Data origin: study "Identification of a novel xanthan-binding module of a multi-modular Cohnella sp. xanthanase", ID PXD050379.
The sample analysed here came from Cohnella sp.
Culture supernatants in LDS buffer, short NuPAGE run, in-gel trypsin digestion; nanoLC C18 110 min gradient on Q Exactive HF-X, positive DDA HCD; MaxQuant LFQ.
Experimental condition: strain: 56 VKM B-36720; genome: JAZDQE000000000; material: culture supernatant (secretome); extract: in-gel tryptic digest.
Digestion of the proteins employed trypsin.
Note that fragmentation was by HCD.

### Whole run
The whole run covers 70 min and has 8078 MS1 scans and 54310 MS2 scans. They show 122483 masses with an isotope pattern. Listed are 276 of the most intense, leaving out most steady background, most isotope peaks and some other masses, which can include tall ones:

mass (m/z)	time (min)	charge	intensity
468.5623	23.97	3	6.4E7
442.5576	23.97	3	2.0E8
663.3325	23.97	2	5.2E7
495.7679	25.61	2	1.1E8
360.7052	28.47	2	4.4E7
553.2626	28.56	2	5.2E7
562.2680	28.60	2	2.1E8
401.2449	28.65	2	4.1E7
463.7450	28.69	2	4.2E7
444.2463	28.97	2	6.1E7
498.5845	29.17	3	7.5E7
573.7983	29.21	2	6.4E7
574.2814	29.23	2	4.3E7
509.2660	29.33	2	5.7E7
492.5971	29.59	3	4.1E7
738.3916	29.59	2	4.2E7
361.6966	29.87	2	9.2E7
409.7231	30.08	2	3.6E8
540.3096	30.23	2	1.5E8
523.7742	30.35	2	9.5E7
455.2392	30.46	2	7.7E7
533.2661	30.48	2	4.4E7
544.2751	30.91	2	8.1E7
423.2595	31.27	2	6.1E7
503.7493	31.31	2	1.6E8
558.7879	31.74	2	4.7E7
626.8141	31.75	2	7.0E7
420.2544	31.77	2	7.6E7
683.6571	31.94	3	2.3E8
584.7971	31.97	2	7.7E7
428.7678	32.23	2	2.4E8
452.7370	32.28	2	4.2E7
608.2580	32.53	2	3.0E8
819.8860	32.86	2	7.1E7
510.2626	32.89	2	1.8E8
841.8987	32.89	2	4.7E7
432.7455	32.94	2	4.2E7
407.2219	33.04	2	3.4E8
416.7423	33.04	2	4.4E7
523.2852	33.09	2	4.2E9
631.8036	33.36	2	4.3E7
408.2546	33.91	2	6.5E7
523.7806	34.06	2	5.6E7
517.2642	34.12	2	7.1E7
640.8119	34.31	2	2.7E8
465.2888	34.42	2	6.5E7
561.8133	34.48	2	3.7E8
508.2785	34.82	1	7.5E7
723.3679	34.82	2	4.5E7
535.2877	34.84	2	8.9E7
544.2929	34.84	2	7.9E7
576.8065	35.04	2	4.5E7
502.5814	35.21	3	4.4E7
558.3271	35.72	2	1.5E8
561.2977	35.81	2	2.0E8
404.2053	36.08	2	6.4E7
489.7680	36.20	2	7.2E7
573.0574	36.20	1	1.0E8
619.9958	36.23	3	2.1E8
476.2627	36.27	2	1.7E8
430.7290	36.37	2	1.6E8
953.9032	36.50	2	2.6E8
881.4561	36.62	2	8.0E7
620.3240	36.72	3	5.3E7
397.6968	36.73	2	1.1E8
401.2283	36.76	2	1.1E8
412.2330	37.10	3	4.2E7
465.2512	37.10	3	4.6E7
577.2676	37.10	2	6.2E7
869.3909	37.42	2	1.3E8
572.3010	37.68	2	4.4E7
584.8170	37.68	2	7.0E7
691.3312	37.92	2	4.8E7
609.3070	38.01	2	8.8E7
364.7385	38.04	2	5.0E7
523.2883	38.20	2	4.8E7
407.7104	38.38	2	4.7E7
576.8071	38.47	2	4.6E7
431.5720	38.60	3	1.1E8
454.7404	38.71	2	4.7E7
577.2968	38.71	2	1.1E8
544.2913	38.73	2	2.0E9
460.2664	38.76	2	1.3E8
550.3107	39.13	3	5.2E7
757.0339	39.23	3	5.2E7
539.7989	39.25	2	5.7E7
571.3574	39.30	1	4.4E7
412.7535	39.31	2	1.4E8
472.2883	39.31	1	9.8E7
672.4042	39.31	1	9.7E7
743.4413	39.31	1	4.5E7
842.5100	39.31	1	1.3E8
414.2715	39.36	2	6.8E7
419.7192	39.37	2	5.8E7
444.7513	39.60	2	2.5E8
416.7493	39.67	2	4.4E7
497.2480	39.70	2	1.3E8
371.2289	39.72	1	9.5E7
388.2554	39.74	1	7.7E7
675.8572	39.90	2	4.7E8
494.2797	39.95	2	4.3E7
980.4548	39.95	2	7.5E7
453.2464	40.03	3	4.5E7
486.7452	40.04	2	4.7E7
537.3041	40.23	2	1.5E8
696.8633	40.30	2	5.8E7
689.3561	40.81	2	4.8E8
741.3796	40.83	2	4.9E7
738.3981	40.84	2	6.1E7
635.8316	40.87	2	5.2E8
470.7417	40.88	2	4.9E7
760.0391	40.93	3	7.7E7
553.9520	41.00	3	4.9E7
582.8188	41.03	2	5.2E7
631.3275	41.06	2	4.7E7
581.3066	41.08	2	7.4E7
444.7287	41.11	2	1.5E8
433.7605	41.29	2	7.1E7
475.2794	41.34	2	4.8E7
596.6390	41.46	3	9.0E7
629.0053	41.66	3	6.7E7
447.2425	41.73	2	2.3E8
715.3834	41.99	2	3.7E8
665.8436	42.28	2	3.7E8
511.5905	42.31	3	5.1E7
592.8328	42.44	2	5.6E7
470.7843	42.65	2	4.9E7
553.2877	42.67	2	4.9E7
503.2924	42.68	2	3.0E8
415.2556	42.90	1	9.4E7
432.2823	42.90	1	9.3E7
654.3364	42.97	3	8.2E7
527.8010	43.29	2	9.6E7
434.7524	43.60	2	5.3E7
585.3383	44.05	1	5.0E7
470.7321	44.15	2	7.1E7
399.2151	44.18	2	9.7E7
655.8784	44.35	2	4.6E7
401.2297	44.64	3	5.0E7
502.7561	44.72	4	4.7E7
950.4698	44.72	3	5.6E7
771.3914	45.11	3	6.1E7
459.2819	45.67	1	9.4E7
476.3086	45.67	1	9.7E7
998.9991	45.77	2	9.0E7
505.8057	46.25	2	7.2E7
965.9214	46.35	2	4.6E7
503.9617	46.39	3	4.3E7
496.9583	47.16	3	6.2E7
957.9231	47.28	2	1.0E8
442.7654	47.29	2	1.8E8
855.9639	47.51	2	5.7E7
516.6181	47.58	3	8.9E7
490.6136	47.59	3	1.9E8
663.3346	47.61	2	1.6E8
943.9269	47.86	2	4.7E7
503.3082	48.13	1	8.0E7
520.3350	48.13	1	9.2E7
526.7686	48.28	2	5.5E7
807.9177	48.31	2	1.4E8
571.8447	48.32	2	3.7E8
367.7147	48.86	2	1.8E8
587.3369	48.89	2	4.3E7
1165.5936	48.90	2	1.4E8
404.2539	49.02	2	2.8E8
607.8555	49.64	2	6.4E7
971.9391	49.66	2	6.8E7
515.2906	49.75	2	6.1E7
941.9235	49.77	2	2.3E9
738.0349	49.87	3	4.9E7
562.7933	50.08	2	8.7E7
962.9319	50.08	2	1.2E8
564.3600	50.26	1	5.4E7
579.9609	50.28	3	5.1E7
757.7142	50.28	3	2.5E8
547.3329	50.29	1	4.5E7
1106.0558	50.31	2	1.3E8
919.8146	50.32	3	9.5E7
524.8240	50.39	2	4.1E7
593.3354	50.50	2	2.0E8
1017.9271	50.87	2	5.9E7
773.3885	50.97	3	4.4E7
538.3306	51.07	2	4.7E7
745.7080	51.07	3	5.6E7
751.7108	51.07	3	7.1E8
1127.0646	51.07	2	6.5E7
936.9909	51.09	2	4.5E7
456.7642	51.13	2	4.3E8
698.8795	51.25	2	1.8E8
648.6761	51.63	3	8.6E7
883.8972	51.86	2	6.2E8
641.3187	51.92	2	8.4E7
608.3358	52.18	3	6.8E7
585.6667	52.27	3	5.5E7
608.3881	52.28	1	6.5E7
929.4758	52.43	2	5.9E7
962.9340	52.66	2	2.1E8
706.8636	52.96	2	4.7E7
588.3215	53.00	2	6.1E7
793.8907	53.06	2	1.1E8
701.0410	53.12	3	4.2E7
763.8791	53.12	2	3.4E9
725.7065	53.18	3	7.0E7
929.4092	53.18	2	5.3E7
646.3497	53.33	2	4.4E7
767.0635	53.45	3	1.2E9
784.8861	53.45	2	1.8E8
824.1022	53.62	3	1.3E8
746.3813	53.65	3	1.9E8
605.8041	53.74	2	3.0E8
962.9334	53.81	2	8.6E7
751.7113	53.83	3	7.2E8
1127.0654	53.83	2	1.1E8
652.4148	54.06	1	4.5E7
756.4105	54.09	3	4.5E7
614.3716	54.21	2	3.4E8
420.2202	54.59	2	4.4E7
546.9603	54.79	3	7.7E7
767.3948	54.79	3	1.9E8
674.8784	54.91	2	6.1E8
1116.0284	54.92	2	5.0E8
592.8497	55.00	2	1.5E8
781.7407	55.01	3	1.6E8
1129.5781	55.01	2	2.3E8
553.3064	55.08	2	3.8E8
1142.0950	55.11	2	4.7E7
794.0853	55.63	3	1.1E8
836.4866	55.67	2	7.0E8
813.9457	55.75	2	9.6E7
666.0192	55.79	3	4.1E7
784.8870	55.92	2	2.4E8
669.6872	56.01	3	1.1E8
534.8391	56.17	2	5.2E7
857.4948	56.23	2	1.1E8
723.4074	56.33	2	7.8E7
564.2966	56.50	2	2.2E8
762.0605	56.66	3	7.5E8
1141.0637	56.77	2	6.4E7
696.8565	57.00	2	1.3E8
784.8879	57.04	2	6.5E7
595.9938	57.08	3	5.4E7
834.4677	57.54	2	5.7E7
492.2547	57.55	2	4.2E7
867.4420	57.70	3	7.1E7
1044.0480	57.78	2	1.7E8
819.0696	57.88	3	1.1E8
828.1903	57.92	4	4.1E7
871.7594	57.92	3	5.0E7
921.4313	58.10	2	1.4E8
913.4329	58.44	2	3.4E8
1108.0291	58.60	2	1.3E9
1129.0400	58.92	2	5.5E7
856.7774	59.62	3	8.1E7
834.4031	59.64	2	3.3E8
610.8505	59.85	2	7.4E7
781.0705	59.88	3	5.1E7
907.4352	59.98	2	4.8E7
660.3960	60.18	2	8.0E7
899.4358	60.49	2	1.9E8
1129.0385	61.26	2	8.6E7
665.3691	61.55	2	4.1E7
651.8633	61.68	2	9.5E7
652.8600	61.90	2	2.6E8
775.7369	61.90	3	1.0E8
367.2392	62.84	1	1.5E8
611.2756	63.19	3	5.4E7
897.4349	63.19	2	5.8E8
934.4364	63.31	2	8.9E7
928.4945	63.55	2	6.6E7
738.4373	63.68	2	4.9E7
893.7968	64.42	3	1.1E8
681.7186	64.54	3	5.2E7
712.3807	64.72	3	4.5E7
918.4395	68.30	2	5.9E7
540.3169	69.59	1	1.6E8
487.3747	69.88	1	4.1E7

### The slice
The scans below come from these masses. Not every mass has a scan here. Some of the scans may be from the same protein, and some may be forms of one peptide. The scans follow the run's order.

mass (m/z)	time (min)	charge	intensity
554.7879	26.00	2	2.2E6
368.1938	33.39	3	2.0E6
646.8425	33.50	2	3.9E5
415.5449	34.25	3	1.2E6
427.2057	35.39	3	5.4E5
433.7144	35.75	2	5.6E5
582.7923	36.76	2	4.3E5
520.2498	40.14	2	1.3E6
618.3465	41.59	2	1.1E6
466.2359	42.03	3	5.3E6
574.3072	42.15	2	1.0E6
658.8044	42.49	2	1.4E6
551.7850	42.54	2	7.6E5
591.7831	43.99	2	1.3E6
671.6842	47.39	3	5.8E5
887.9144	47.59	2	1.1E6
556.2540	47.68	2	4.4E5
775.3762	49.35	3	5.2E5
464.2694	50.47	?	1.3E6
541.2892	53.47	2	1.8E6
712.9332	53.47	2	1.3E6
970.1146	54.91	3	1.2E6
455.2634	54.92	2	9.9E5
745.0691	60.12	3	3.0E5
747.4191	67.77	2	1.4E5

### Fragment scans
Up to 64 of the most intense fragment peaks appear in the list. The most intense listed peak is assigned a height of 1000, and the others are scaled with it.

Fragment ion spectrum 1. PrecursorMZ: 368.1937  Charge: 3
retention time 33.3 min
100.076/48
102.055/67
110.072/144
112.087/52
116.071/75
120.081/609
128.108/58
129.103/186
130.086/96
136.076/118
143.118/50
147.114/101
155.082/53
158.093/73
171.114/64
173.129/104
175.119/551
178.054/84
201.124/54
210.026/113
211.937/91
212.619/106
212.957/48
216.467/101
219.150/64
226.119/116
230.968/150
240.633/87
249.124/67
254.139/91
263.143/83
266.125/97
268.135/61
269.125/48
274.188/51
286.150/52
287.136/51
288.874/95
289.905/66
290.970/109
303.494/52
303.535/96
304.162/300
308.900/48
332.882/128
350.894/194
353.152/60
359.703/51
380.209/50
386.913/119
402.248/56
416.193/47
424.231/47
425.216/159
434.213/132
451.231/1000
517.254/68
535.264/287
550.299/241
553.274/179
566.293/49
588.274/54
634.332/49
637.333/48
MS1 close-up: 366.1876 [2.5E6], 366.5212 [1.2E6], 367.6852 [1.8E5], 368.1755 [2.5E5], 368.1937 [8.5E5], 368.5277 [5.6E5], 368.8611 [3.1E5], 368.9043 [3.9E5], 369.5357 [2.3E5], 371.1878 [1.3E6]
Best match: AGHSVTVFER (very likely)
From: Glutamate synthase subunit beta (KB449_12025, A0ABT6THD1, Cohnella hashimotonis)
Fragment annotation: y1 at 175.119 | y2 at 304.162 | y3 at 451.231 | y3 2+ at 226.119 | y4 at 550.299 | b3 at 266.125 | b6 at 553.274 | y1-NH3 at 158.093 | y2-H2O at 286.150 | y2-NH3 at 287.136 | b5-H2O at 434.213 | b6-H2O at 535.264 | b6-H2O 2+ at 268.135 | b7-H2O at 634.332 | int. VT-CO at 173.129 | int. VT at 201.124 | int. HSVT at 425.216 | imm. E at 102.055 | imm. H at 110.072 | imm. R-NH3 at 112.087 | imm. F at 120.081

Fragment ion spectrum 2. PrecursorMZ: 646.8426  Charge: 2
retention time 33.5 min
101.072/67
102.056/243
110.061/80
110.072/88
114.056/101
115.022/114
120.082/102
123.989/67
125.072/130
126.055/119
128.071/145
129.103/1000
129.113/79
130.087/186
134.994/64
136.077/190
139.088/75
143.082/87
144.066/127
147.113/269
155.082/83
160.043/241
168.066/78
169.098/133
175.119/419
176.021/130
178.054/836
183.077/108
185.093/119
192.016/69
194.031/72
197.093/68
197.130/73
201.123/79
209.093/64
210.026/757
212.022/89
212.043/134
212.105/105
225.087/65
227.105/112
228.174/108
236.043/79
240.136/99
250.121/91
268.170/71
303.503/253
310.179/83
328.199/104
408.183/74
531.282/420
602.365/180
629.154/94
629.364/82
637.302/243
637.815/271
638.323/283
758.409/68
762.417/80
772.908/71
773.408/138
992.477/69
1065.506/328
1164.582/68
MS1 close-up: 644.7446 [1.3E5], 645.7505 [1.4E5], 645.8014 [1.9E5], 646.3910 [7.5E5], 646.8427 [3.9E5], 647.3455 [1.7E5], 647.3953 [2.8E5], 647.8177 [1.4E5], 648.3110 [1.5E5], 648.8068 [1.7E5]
Best match: KVYEEIPGTEK (near certain)
From: Glutamate synthase subunit beta (KB449_12025, A0ABT6THD1, Cohnella hashimotonis)
Fragment annotation: y1 at 147.113 | y5 at 531.282 | y7 at 773.408 | y9 at 1065.506 | y10 at 1164.582 | b2 at 228.174 | b6 at 762.417 | y1-H2O at 129.103 | y1-NH3 at 130.087 | parent-NH3 2+ at 638.323 | imm. E at 102.056 | imm. Y at 136.077

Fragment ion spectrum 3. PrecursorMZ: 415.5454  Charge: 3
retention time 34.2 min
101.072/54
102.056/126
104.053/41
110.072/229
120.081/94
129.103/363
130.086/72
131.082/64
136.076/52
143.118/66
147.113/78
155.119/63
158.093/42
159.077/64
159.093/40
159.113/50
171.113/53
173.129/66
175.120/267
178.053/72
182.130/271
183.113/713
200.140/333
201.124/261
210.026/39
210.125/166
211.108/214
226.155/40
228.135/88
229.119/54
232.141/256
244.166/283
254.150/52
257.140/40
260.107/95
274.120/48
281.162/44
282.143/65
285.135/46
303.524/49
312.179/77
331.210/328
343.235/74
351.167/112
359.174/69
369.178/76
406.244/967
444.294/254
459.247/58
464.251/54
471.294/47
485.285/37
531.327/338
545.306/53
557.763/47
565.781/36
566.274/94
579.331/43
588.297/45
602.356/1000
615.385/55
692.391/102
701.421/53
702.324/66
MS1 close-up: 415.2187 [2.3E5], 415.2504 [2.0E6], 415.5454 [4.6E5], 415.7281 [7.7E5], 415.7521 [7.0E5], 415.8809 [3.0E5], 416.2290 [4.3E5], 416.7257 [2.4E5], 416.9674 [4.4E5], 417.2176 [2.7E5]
Best match: IKDWNEFHR (very likely)
From: Glutamate synthase subunit beta (KB449_12025, A0ABT6THD1, Cohnella hashimotonis)
Fragment annotation: y1 at 175.120 | y2 at 312.179 | y3 at 459.247 | y4 at 588.297 | y5 at 702.324 | y8 2+ at 566.274 | y1-NH3 at 158.093 | y8-NH3 2+ at 557.763 | imm. E at 102.056 | imm. H at 110.072 | imm. F at 120.081 | imm. W at 159.093

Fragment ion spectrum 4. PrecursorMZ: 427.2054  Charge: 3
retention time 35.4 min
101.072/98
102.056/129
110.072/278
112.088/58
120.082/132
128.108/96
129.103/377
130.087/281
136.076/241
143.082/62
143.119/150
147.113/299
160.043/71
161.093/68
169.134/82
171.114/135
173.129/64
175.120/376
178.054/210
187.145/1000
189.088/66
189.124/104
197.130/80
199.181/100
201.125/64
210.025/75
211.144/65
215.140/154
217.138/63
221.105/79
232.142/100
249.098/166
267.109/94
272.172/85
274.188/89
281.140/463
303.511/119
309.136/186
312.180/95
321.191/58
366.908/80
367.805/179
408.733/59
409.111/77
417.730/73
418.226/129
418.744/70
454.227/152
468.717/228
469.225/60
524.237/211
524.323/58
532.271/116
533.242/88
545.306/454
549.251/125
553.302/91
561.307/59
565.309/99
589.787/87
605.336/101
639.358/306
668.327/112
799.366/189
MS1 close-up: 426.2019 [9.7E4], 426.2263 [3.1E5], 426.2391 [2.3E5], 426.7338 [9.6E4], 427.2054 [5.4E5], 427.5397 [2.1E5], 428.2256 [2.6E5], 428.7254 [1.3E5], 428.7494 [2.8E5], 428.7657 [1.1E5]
Best match: TIEHMDVSGYK (near certain)
From: 3-oxoacyl-[acyl-carrier-protein] synthase 2 (fabF, A0ABT6TWH7, Cohnella hashimotonis)
Fragment annotation: y1 at 147.113 | y4 at 454.227 | y5 at 553.302 | y6 at 668.327 | y7 at 799.366 | y8 2+ at 468.717 | y9 2+ at 533.242 | y10 2+ at 589.787 | b2 at 215.140 | y1-H2O at 129.103 | y1-NH3 at 130.087 | y9-H2O 2+ at 524.237 | b2-H2O at 197.130 | a2 at 187.145 | imm. E at 102.056 | imm. H at 110.072 | imm. Y at 136.076

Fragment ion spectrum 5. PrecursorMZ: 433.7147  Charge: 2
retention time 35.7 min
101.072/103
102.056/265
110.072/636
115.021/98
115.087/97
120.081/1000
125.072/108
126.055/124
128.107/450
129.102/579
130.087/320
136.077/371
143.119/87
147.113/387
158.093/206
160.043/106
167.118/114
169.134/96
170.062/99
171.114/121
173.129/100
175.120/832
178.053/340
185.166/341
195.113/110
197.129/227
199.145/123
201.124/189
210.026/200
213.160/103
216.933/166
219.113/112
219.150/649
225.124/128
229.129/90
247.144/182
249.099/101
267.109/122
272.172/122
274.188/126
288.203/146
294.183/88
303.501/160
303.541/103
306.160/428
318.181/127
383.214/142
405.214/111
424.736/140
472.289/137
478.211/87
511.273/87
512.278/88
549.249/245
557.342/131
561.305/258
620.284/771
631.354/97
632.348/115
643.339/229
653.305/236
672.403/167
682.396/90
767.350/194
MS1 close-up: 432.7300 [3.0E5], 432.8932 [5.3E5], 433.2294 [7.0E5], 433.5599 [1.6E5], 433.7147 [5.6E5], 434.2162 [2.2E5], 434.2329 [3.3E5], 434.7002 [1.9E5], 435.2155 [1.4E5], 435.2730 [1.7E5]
Best match: VFAAGDMR (near certain)
From: Glutamate synthase subunit beta (KB449_12025, A0ABT6THD1, Cohnella hashimotonis)
Fragment annotation: y1 at 175.120 | y2 at 306.160 | y4 at 478.211 | y5 at 549.249 | y6 at 620.284 | y7 at 767.350 | b2 at 247.144 | b3 at 318.181 | y1-NH3 at 158.093 | a2 at 219.150 | imm. F at 120.081

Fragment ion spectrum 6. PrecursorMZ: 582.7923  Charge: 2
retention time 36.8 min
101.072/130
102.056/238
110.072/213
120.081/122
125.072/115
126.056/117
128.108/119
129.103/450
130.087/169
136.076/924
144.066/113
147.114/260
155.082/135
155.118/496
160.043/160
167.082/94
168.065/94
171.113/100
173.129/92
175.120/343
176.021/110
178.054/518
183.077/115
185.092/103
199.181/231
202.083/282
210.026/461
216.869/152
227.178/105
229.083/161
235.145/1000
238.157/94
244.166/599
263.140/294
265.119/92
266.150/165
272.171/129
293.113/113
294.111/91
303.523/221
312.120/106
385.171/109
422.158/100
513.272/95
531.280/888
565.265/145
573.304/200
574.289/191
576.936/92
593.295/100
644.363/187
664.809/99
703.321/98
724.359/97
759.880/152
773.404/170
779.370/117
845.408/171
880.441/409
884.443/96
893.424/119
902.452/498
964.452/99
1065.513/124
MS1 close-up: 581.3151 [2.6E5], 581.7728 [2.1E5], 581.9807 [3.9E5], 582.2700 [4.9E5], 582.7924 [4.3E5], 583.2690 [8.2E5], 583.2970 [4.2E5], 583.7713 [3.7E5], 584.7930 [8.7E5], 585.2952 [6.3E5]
Against scan 2, the neutral mass is about 128.10 Da lighter. Shared peaks include that scan's y1, y5, y7 and y9.
Best match: VYEEIPGTEK (near certain)
From: Glutamate synthase subunit beta (KB449_12025, A0ABT6THD1, Cohnella hashimotonis)
Fragment annotation: y1 at 147.114 | y5 at 531.280 | y6 at 644.363 | y7 at 773.404 | y8 at 902.452 | y9 at 1065.513 | b2 at 263.140 | y1-H2O at 129.103 | y1-NH3 at 130.087 | y5-H2O at 513.272 | y8-H2O at 884.443 | a2 at 235.145 | parent-NH3 2+ at 574.289 | int. PGTE at 385.171 | int. YEE at 422.158 | imm. E at 102.056 | imm. Y at 136.076

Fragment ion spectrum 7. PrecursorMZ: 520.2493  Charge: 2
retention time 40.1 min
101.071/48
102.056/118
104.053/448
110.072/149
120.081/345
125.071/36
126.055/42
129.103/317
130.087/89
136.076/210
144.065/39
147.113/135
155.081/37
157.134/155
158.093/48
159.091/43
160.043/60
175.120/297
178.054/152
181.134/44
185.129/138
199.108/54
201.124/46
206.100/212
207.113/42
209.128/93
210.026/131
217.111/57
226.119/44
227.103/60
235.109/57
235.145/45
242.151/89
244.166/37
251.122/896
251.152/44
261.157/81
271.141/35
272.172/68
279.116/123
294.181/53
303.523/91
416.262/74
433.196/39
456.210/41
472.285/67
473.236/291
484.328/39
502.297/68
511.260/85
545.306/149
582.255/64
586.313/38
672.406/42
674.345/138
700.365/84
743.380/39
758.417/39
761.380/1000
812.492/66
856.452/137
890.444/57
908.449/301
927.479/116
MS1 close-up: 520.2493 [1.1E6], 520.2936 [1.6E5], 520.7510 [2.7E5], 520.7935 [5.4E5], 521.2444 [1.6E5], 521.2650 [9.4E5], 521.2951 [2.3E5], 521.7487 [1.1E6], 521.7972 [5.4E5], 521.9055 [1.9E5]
Best match: MFSEEQLR (near certain)
From: Glutamate synthase subunit beta (KB449_12025, A0ABT6THD1, Cohnella hashimotonis)
Fragment annotation: y1 at 175.120 | y3 at 416.262 | y4 at 545.306 | y5 at 674.345 | y6 at 761.380 | y7 at 908.449 | b2 at 279.116 | y1-NH3 at 158.093 | y7-H2O at 890.444 | a2 at 251.122 | int. FS-CO at 207.113 | int. FS at 235.109 | int. QL at 242.151 | imm. Q at 101.071 | imm. E at 102.056 | imm. M at 104.053 | imm. F at 120.081

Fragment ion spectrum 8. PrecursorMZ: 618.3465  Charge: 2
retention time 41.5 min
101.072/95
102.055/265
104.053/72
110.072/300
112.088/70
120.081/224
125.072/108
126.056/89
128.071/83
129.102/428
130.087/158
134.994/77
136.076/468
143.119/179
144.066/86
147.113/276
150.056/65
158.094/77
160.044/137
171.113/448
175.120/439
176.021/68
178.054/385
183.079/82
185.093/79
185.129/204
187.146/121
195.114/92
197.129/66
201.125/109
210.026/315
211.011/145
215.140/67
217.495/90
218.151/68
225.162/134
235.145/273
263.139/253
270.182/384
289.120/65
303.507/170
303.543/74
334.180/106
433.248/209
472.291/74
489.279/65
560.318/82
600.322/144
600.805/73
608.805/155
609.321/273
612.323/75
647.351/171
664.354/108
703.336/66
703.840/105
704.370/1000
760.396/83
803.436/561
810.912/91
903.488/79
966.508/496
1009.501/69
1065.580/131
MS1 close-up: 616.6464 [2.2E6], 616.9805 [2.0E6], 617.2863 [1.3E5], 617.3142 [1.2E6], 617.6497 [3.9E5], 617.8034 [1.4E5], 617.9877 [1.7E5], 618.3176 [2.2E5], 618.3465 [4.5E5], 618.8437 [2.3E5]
Best match: VAVYVGSGTGGLR (near certain)
From: 3-oxoacyl-[acyl-carrier-protein] synthase 2 (fabF, A0ABT6TWH7, Cohnella hashimotonis)
Fragment annotation: y1 at 175.120 | y6 at 560.318 | y7 at 647.351 | y8 at 704.370 | y9 at 803.436 | y10 at 966.508 | y11 at 1065.580 | b2 at 171.113 | b3 at 270.182 | b4 at 433.248 | y1-NH3 at 158.094 | a2 at 143.119 | int. VY-CO at 235.145 | int. VY at 263.139 | int. AVY at 334.180 | imm. R-NH3 at 112.088 | imm. Y at 136.076

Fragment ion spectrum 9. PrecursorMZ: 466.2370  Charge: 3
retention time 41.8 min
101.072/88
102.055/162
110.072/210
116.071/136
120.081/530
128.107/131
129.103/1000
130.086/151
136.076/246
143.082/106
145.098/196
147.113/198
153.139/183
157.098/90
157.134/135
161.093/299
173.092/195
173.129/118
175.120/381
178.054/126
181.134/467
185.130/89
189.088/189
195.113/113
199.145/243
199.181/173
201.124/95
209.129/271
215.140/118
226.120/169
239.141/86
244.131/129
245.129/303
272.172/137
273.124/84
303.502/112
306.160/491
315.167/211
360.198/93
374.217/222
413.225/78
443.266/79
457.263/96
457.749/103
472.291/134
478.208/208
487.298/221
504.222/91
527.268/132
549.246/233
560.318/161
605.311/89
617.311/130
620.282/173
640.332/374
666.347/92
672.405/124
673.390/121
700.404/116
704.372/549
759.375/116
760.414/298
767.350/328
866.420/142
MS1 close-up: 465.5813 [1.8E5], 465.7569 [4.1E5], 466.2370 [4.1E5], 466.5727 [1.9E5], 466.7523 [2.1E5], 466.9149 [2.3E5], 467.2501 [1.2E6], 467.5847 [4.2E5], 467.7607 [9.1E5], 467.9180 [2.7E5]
Against scan 5, the neutral mass is about 530.27 Da heavier. The peaks in common include scan 5's y1, y2, y4, y5, y6 and y7.
Best match: TSVDKVFAAGDMR (near certain)
From: Glutamate synthase subunit beta (KB449_12025, A0ABT6THD1, Cohnella hashimotonis)
Fragment annotation: y1 at 175.120 | y2 at 306.160 | y4 at 478.208 | y5 at 549.246 | y6 at 620.282 | y7 at 767.350 | y8 at 866.420 | b2 at 189.088 | a2 at 161.093 | imm. F at 120.081

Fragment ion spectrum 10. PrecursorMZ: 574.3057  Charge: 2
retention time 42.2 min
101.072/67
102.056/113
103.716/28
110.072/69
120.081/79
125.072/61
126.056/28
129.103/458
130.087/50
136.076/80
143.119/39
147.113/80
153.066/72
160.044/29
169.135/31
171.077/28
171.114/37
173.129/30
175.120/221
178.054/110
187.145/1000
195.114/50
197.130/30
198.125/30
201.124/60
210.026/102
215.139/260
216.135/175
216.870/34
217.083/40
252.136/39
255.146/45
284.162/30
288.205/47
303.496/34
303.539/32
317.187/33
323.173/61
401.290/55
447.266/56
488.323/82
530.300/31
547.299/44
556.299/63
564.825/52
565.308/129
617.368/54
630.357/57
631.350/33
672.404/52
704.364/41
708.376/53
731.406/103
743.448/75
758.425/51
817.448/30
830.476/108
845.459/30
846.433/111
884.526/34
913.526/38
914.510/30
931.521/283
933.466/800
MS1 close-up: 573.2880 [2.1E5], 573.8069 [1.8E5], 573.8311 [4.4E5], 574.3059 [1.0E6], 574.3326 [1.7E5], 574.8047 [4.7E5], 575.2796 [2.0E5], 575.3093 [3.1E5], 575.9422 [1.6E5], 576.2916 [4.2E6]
Best match: TLSDNESLLR (near certain)
From: 3-oxoacyl-[acyl-carrier-protein] synthase 2 (fabF, A0ABT6TWH7, Cohnella hashimotonis)
Fragment annotation: y1 at 175.120 | y2 at 288.205 | y3 at 401.290 | y4 at 488.323 | y5 at 617.368 | y6 at 731.406 | y7 at 846.433 | y8 at 933.466 | b2 at 215.139 | b2-H2O at 197.130 | b3-H2O at 284.162 | a2 at 187.145 | int. LS-CO at 173.129 | int. LS at 201.124 | int. ES at 217.083 | imm. E at 102.056

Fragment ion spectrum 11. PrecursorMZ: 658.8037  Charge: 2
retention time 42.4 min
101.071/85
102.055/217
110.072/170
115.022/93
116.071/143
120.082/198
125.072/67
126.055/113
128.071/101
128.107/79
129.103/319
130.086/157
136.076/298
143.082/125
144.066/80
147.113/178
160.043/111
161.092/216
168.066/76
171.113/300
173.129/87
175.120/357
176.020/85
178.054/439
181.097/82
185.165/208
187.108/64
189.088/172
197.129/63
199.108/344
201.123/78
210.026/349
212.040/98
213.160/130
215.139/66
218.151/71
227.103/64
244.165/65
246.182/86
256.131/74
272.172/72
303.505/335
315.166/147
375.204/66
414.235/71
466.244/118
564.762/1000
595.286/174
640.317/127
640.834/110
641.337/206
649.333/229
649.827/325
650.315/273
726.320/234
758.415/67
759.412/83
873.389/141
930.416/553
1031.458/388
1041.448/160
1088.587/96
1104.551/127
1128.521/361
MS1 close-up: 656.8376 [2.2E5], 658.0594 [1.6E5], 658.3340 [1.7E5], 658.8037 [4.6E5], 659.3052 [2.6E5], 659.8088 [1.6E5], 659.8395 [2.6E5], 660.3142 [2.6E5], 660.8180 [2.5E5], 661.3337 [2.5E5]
Best match: STPTGFMEYQR (near certain)
From: Glutamate synthase subunit beta (KB449_12025, A0ABT6THD1, Cohnella hashimotonis)
Fragment annotation: y1 at 175.120 | y3 at 466.244 | y4 at 595.286 | y5 at 726.320 | y6 at 873.389 | y7 at 930.416 | y8 at 1031.458 | y9 at 1128.521 | y9 2+ at 564.762 | b2 at 189.088 | a2 at 161.092 | int. PTG at 256.131 | imm. Q at 101.071 | imm. E at 102.055 | imm. F at 120.082 | imm. Y at 136.076

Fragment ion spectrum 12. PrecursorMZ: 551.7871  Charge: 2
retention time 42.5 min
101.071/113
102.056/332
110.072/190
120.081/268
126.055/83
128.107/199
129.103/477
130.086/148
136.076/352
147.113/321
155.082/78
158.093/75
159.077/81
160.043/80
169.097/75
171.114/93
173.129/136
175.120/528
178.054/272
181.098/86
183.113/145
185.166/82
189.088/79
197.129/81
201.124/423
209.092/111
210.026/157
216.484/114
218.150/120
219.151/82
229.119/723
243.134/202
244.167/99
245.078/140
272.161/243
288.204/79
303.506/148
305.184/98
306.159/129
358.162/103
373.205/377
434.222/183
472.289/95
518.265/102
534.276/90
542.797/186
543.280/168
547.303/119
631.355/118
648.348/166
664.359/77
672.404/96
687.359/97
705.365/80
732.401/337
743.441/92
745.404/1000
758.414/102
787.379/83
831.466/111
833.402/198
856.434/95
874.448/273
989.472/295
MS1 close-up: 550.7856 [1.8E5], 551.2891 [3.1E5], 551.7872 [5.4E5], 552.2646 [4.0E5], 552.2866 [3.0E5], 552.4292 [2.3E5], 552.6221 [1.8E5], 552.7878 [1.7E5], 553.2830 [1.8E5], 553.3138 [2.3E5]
Best match: IDEPTLQMR (near certain)
From: Large ribosomal subunit assembly factor BipA (typA, A0ABT6TIC8, Cohnella hashimotonis)
Fragment annotation: y1 at 175.120 | y2 at 306.159 | y3 at 434.222 | y4 at 547.303 | y5 at 648.348 | y6 at 745.404 | y6 2+ at 373.205 | y7 at 874.448 | y8 at 989.472 | b2 at 229.119 | b3 at 358.162 | y1-NH3 at 158.093 | y7-H2O at 856.434 | a2 at 201.124 | imm. Q at 101.071 | imm. E at 102.056

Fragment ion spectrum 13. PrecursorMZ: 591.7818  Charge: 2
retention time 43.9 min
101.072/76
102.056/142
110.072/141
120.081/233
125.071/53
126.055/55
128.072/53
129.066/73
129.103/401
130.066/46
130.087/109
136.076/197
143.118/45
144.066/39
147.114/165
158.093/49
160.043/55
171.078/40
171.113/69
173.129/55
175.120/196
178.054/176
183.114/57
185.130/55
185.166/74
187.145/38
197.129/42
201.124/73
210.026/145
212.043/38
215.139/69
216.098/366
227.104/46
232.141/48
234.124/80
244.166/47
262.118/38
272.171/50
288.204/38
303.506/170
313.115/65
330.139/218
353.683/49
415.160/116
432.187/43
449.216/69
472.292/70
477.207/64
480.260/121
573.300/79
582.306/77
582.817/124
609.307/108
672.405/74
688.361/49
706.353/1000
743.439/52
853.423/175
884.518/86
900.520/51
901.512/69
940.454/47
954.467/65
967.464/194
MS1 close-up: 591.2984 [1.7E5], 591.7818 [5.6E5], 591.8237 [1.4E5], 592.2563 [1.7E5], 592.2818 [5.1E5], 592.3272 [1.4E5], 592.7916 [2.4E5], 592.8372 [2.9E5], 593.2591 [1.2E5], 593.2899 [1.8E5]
Best match: TNNFPEFTGR (near certain)
From: Glutamate synthase subunit beta (KB449_12025, A0ABT6THD1, Cohnella hashimotonis)
Fragment annotation: y1 at 175.120 | y2 at 232.141 | y4 at 480.260 | y5 at 609.307 | y6 at 706.353 | y6 2+ at 353.683 | y7 at 853.423 | y8 at 967.464 | b2 at 216.098 | b3 at 330.139 | b4 at 477.207 | y1-NH3 at 158.093 | b3-NH3 at 313.115 | a4 at 449.216 | int. PE at 227.104 | int. NF-CO at 234.124 | int. NF at 262.118 | imm. E at 102.056 | imm. F at 120.081

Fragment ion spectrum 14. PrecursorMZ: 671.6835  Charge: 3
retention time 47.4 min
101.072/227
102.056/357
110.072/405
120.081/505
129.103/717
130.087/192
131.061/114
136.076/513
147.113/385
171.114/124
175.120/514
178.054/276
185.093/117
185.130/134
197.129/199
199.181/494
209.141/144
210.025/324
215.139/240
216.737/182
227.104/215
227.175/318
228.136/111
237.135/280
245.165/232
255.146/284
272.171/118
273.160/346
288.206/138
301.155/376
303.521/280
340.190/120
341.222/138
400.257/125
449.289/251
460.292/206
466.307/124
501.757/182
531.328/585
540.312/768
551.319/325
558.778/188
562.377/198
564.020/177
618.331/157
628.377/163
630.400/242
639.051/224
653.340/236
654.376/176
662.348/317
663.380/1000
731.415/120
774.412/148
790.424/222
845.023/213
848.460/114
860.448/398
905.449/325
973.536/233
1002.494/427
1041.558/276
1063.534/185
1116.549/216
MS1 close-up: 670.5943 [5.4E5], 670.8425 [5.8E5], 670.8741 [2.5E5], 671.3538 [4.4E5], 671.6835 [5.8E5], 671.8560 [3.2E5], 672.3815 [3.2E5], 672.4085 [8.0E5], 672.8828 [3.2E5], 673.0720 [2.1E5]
Best match: HVIVIGGGDTGTDC[+57.0215]VATALR via the M+1 peak (near certain)
From: Glutamate synthase subunit beta (KB449_12025, A0ABT6THD1, Cohnella hashimotonis)
Fragment annotation: y1 at 175.120 | y2 at 288.206 | y4 at 460.292 | y5 at 531.328 | y6 at 630.400 | y7 at 790.424 | y8 at 905.449 | y10 at 1063.534 | b2 at 237.135 | b4 at 449.289 | b5 at 562.377 | b9 at 848.460 | a2 at 209.141 | int. IGG at 228.136 | imm. H at 110.072

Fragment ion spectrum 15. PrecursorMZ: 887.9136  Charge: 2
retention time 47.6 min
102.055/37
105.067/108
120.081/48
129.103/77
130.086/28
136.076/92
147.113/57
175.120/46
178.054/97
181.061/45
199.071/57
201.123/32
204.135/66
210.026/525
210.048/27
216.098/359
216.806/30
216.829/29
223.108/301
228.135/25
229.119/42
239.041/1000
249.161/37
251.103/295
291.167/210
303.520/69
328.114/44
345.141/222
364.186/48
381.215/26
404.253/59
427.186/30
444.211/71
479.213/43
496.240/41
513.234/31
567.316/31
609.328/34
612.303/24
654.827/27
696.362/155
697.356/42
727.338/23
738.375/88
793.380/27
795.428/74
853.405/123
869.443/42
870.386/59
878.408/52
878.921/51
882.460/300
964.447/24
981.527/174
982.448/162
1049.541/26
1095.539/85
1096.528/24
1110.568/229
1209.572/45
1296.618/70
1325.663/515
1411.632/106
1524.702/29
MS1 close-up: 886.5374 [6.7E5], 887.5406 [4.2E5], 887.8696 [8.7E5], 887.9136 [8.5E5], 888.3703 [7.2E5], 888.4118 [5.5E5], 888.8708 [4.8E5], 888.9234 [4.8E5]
Best match: SYLDSNLEDGNYISGK (near certain)
From: Glutamate synthase subunit beta (KB449_12025, A0ABT6THD1, Cohnella hashimotonis)
Fragment annotation: y1 at 147.113 | y2 at 204.135 | y3 at 291.167 | y4 at 404.253 | y5 at 567.316 | y7 at 738.375 | y8 at 853.405 | y9 at 982.448 | y10 at 1095.539 | y11 at 1209.572 | y12 at 1296.618 | y13 at 1411.632 | y14 at 1524.702 | b2 at 251.103 | b3 at 364.186 | b4 at 479.213 | b7 at 793.380 | y1-H2O at 129.103 | y1-NH3 at 130.086 | y9-H2O at 964.447 | a2 at 223.108 | parent-H2O 2+ at 878.921 | int. SNLE at 444.211 | imm. E at 102.055 | imm. Y at 136.076

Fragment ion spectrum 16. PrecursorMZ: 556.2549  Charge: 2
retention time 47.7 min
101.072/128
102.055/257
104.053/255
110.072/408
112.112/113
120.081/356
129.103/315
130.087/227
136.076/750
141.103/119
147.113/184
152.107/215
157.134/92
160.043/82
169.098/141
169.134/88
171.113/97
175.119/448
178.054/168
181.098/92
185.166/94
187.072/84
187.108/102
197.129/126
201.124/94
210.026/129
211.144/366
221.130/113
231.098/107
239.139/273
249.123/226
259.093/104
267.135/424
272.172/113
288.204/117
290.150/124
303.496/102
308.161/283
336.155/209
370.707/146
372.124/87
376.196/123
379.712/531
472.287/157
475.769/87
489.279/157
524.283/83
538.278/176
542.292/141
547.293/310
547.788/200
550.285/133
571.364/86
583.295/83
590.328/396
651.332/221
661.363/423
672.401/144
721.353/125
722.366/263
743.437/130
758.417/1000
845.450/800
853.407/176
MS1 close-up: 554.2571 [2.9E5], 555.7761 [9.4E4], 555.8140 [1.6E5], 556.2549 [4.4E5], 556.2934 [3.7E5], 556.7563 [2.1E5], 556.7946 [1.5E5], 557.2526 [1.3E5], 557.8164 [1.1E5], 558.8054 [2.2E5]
Best match: EEMATMMLR (near certain)
From: Ig-like domain-containing protein (KB449_35610, A0ABT6TTX6, Cohnella hashimotonis)
Fragment annotation: y1 at 175.119 | y2 at 288.204 | y4 at 550.285 | y5 at 651.332 | y6 at 722.366 | y7 at 853.407 | b2 at 259.093 | y4-NH3 2+ at 267.135 | b3-H2O at 372.124 | a1 at 102.055 | a2 at 231.098 | imm. M at 104.053

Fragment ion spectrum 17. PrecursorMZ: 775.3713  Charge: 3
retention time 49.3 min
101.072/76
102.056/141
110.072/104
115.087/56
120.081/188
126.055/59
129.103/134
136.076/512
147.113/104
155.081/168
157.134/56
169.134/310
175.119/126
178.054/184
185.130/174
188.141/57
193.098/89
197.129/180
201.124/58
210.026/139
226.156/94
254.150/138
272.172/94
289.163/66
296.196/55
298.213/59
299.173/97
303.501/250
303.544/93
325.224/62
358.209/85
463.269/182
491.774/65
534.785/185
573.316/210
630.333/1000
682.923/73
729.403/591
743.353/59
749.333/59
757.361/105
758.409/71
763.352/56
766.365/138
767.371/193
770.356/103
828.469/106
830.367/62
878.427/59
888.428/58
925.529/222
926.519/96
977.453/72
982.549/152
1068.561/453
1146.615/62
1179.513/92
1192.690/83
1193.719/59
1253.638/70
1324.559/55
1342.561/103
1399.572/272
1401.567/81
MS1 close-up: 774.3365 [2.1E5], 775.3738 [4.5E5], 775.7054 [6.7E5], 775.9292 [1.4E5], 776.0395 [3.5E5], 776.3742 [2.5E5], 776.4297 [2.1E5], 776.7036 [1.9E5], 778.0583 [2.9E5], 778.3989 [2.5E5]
Best match: GYGVMNHAFDSYGPVVGGQVGGR (very likely)
From: Large ribosomal subunit assembly factor BipA (typA, A0ABT6TIC8, Cohnella hashimotonis)
Fragment annotation: y1 at 175.119 | y3 at 289.163 | y6 at 573.316 | y7 at 630.333 | y8 at 729.403 | y9 at 828.469 | y10 at 925.529 | y10 2+ at 463.269 | y11 at 982.549 | y11 2+ at 491.774 | b8 at 830.367 | b12 at 1342.561 | b13 at 1399.572 | b12-H2O at 1324.559 | a2 at 193.098 | int. GP at 155.081 | int. PV-CO at 169.134 | int. PV at 197.129 | int. GPV at 254.150 | int. PVV at 296.196 | imm. Q at 101.072 | imm. H at 110.072 | imm. F at 120.081 | imm. Y at 136.076

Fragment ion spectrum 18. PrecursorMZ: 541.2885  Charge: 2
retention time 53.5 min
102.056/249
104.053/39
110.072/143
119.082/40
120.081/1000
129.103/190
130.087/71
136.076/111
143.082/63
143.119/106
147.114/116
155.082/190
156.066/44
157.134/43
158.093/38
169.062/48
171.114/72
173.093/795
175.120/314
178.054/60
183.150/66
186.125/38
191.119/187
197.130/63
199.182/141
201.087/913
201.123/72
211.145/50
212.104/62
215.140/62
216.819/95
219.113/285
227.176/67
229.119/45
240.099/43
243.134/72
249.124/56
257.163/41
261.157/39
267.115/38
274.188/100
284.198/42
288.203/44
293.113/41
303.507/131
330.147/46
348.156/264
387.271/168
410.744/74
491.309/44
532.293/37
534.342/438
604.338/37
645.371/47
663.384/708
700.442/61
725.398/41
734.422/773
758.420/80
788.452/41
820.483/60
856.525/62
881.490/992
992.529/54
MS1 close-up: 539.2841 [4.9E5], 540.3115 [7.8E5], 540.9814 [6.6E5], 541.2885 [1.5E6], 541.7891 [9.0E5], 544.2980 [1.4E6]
Best match: AEFAEFIVR (near certain)
From: Ig-like domain-containing protein (KB449_35610, A0ABT6TTX6, Cohnella hashimotonis)
Fragment annotation: y1 at 175.120 | y2 at 274.188 | y3 at 387.271 | y4 at 534.342 | y5 at 663.384 | y6 at 734.422 | y7 at 881.490 | b2 at 201.087 | b3 at 348.156 | y1-NH3 at 158.093 | y2-NH3 at 257.163 | y5-H2O at 645.371 | y8-H2O at 992.529 | b3-H2O at 330.147 | a2 at 173.093 | int. FA-CO at 191.119 | int. FA at 219.113 | imm. E at 102.056 | imm. F at 120.081

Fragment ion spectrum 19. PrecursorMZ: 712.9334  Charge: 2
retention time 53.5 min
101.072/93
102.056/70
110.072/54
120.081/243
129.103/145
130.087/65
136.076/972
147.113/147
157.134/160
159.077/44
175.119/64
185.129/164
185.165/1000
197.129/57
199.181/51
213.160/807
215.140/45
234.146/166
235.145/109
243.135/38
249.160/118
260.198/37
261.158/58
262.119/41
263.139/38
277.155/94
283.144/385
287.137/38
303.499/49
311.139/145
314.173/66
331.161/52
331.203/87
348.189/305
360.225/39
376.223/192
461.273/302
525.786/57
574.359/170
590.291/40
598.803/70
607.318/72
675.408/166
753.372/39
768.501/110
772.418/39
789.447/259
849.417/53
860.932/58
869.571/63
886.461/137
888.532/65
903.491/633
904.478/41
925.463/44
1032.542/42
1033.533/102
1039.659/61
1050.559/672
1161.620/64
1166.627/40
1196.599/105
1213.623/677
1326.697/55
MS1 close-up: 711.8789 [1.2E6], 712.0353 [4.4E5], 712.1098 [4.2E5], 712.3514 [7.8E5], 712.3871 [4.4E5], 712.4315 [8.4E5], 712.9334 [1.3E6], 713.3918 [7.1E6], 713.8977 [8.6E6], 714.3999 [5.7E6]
Best match: ALEAGLTPIVVVNK via the M+1 peak (likely)
From: Large ribosomal subunit assembly factor BipA (typA, A0ABT6TIC8, Cohnella hashimotonis), if the peptide is right
Fragment annotation: y1 at 147.113 | y2 at 261.158 | y3 at 360.225 | y7 at 768.501 | y10 at 1039.659 | b2 at 185.129 | b3 at 314.173 | y1-H2O at 129.103 | y1-NH3 at 130.087 | a2 at 157.134 | imm. E at 102.056

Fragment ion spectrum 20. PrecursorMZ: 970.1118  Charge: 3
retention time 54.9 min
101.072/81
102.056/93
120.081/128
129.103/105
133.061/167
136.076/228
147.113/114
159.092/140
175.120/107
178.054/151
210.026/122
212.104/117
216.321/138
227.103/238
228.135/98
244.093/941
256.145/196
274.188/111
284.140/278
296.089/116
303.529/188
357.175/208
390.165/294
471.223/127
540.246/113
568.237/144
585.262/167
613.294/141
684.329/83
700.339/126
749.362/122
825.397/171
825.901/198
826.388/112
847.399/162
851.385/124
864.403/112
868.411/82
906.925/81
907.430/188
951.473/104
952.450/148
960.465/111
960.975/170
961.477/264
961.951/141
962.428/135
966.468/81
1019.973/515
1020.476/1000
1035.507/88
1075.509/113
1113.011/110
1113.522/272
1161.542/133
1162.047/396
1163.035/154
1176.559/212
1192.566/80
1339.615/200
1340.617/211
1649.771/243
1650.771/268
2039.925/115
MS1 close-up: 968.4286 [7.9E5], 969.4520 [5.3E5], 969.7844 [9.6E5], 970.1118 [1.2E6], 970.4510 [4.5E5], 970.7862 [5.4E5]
Best match: DQINNPWPEYPNVYTLDYAHEEAK via the M+2 peak (toss-up) / DQINNPWPEYPN[+0.9840]VYTLDYAHEEAK via the M+1 peak (long shot)
The extra dalton could be deamidation or an isotope peak.
From: Glutamate synthase subunit beta (KB449_12025, A0ABT6THD1, Cohnella hashimotonis)
Fragment annotation for the first candidate: y1 at 147.113 | y5 at 613.294 | y6 at 684.329 | y7 at 847.399 | y8 at 962.428 | y9 at 1075.509 | y10 at 1176.559 | y11 at 1339.615 | y14 at 1649.771 | y14 2+ at 825.397 | y15 2+ at 906.925 | y17 2+ at 1019.973 | y18 2+ at 1113.011 | y19 2+ at 1161.542 | b2 at 244.093 | b3 at 357.175 | b4 at 471.223 | b5 at 585.262 | b7 at 868.411 | y1-H2O at 129.103 | b5-NH3 at 568.237 | int. PEY at 390.165 | imm. Q at 101.072 | imm. E at 102.056 | imm. Y at 136.076 | imm. W at 159.092 | y14 2+ M+1 at 825.901 | y15 2+ M+1 at 907.430 | y17 2+ M+1 at 1020.476 | y18 2+ M+1 at 1113.522 | y19 2+ M+1 at 1162.047 | y11 M+1 at 1340.617 | y14 M+1 at 1650.771

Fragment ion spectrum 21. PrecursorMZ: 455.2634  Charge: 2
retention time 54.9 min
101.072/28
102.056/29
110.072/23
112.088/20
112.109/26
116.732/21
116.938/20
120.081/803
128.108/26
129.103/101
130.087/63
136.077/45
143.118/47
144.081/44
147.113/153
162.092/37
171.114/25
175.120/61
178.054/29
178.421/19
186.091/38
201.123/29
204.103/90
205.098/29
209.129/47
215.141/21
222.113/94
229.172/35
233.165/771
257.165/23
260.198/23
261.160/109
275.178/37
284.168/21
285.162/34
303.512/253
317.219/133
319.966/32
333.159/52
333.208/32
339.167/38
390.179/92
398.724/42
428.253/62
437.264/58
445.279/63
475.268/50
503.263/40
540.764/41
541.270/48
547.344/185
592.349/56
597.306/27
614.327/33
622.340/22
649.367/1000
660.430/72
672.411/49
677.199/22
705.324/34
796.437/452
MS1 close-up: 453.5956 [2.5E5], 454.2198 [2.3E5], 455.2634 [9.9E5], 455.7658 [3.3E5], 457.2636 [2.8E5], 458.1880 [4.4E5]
Best match: LFGFQGLK (near certain)
From: Large ribosomal subunit assembly factor BipA (typA, A0ABT6TIC8, Cohnella hashimotonis)
Fragment annotation: y1 at 147.113 | y2 at 260.198 | y3 at 317.219 | y4 at 445.279 | y5 at 592.349 | y6 at 649.367 | y7 at 796.437 | y7 2+ at 398.724 | b2 at 261.160 | y1-H2O at 129.103 | y1-NH3 at 130.087 | y4-NH3 at 428.253 | a2 at 233.165 | int. GL-CO at 143.118 | int. GL at 171.114 | int. FG at 205.098 | int. GFQ at 333.159 | int. GFQG at 390.179 | imm. Q at 101.072 | imm. F at 120.081

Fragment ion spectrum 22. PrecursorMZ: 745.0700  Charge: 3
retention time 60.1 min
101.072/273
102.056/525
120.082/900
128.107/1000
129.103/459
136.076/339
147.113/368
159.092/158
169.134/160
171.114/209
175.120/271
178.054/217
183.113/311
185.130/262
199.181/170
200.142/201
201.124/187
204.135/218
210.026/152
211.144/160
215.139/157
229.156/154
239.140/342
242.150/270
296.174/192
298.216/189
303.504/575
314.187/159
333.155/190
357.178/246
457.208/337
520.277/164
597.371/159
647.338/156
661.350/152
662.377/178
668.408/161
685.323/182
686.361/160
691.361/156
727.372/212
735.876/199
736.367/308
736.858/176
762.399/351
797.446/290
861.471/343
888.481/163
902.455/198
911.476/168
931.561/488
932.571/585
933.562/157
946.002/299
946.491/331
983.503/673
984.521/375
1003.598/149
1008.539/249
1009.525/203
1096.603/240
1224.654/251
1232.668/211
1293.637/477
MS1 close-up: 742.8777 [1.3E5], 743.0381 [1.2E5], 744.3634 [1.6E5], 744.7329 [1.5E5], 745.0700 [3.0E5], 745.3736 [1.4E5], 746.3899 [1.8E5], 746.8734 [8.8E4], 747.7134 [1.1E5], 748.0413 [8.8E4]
Best match: RVDLLAEEGIQFVTNTEIGK via the M+1 peak (near certain)
From: Glutamate synthase subunit beta (KB449_12025, A0ABT6THD1, Cohnella hashimotonis)
Fragment annotation: y1 at 147.113 | y2 at 204.135 | y6 at 661.350 | y7 at 762.399 | y8 at 861.471 | y9 at 1008.539 | b5 at 597.371 | b6 at 668.408 | b7 at 797.446 | b9 at 983.503 | b10 at 1096.603 | b11 at 1224.654 | b12 2+ at 686.361 | y1-H2O at 129.103 | y11-NH3 at 1232.668 | imm. Q at 101.072 | imm. E at 102.056 | imm. F at 120.082

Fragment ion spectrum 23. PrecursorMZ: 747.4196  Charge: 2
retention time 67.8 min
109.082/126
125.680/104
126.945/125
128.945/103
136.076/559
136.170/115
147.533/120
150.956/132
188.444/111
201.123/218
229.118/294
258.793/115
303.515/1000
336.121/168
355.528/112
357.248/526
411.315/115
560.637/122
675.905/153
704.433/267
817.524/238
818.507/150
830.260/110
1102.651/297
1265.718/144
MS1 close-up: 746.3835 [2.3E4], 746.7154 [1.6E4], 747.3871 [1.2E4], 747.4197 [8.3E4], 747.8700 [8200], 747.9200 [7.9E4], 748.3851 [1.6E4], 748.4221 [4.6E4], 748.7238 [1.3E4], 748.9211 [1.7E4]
Best match: LDYGDLLFSLPLK (very likely)
From: Ig-like domain-containing protein (KB449_35610, A0ABT6TTX6, Cohnella hashimotonis)
Fragment annotation: y3 at 357.248 | y6 at 704.433 | y7 at 817.524 | y10 at 1102.651 | y11 at 1265.718 | b2 at 229.118 | a2 at 201.123 | int. DYG at 336.121 | imm. Y at 136.076

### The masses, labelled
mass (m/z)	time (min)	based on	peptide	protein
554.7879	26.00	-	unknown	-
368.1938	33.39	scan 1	AGHSVTVFER	Glutamate synthase subunit beta (A0ABT6THD1)
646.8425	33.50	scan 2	KVYEEIPGTEK	Glutamate synthase subunit beta (A0ABT6THD1)
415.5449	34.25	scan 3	IKDWNEFHR	Glutamate synthase subunit beta (A0ABT6THD1)
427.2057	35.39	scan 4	TIEHMDVSGYK	fabF
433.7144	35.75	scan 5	VFAAGDMR	Glutamate synthase subunit beta (A0ABT6THD1)
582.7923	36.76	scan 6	VYEEIPGTEK	Glutamate synthase subunit beta (A0ABT6THD1)
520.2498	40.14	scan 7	MFSEEQLR	Glutamate synthase subunit beta (A0ABT6THD1)
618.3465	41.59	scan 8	VAVYVGSGTGGLR	fabF
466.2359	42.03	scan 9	TSVDKVFAAGDMR	Glutamate synthase subunit beta (A0ABT6THD1)
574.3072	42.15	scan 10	TLSDNESLLR	fabF
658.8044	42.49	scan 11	STPTGFMEYQR	Glutamate synthase subunit beta (A0ABT6THD1)
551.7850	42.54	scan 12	IDEPTLQMR	typA
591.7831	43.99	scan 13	TNNFPEFTGR	Glutamate synthase subunit beta (A0ABT6THD1)
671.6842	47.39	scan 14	HVIVIGGGDTGTDC[+57.0215]VATALR via the M+1 peak	Glutamate synthase subunit beta (A0ABT6THD1)
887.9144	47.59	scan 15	SYLDSNLEDGNYISGK	Glutamate synthase subunit beta (A0ABT6THD1)
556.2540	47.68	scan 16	EEMATMMLR	Ig-like domain-containing protein (A0ABT6TTX6)
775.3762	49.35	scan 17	GYGVMNHAFDSYGPVVGGQVGGR	typA
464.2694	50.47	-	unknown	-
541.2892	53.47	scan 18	AEFAEFIVR	Ig-like domain-containing protein (A0ABT6TTX6)
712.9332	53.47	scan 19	ALEAGLTPIVVVNK via the M+1 peak (uncertain)	typA, if the peptide is right
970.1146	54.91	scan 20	DQINNPWPEYPNVYTLDYAHEEAK via the M+2 peak (uncertain)	Glutamate synthase subunit beta (A0ABT6THD1)
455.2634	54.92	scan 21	LFGFQGLK	typA
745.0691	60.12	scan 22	RVDLLAEEGIQFVTNTEIGK via the M+1 peak	Glutamate synthase subunit beta (A0ABT6THD1)
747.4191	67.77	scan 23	LDYGDLLFSLPLK	Ig-like domain-containing protein (A0ABT6TTX6)

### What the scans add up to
- Scans 1, 2, 3, 5, 6, 7, 9, 11, 13, 14, 15, 20 and 22: 13 peptides of Glutamate synthase subunit beta (KB449_12025, A0ABT6THD1, Cohnella hashimotonis). These scans cover residues 2-12, 24-40, 95-104, 174-183, 208-227, 277-292, 295-314, 334-357, 400-410 and 453-465 of its 496 residues.
- Scans 4, 8 and 10: 3 peptides of 3-oxoacyl-[acyl-carrier-protein] synthase 2 (fabF, A0ABT6TWH7, Cohnella hashimotonis). These scans cover residues 35-45 and 99-121 of its 414 residues.
- Scans 12, 17 and 21: 3 peptides of Large ribosomal subunit assembly factor BipA (typA, A0ABT6TIC8, Cohnella hashimotonis). These scans cover residues 255-262, 303-311 and 462-484 of its 612 residues. Scan 19 may belong here too.
- Scans 16, 18 and 23: 3 peptides of Ig-like domain-containing protein (KB449_35610, A0ABT6TTX6, Cohnella hashimotonis). These scans cover residues 1122-1134, 1306-1314 and 1367-1375 of its 1450 residues.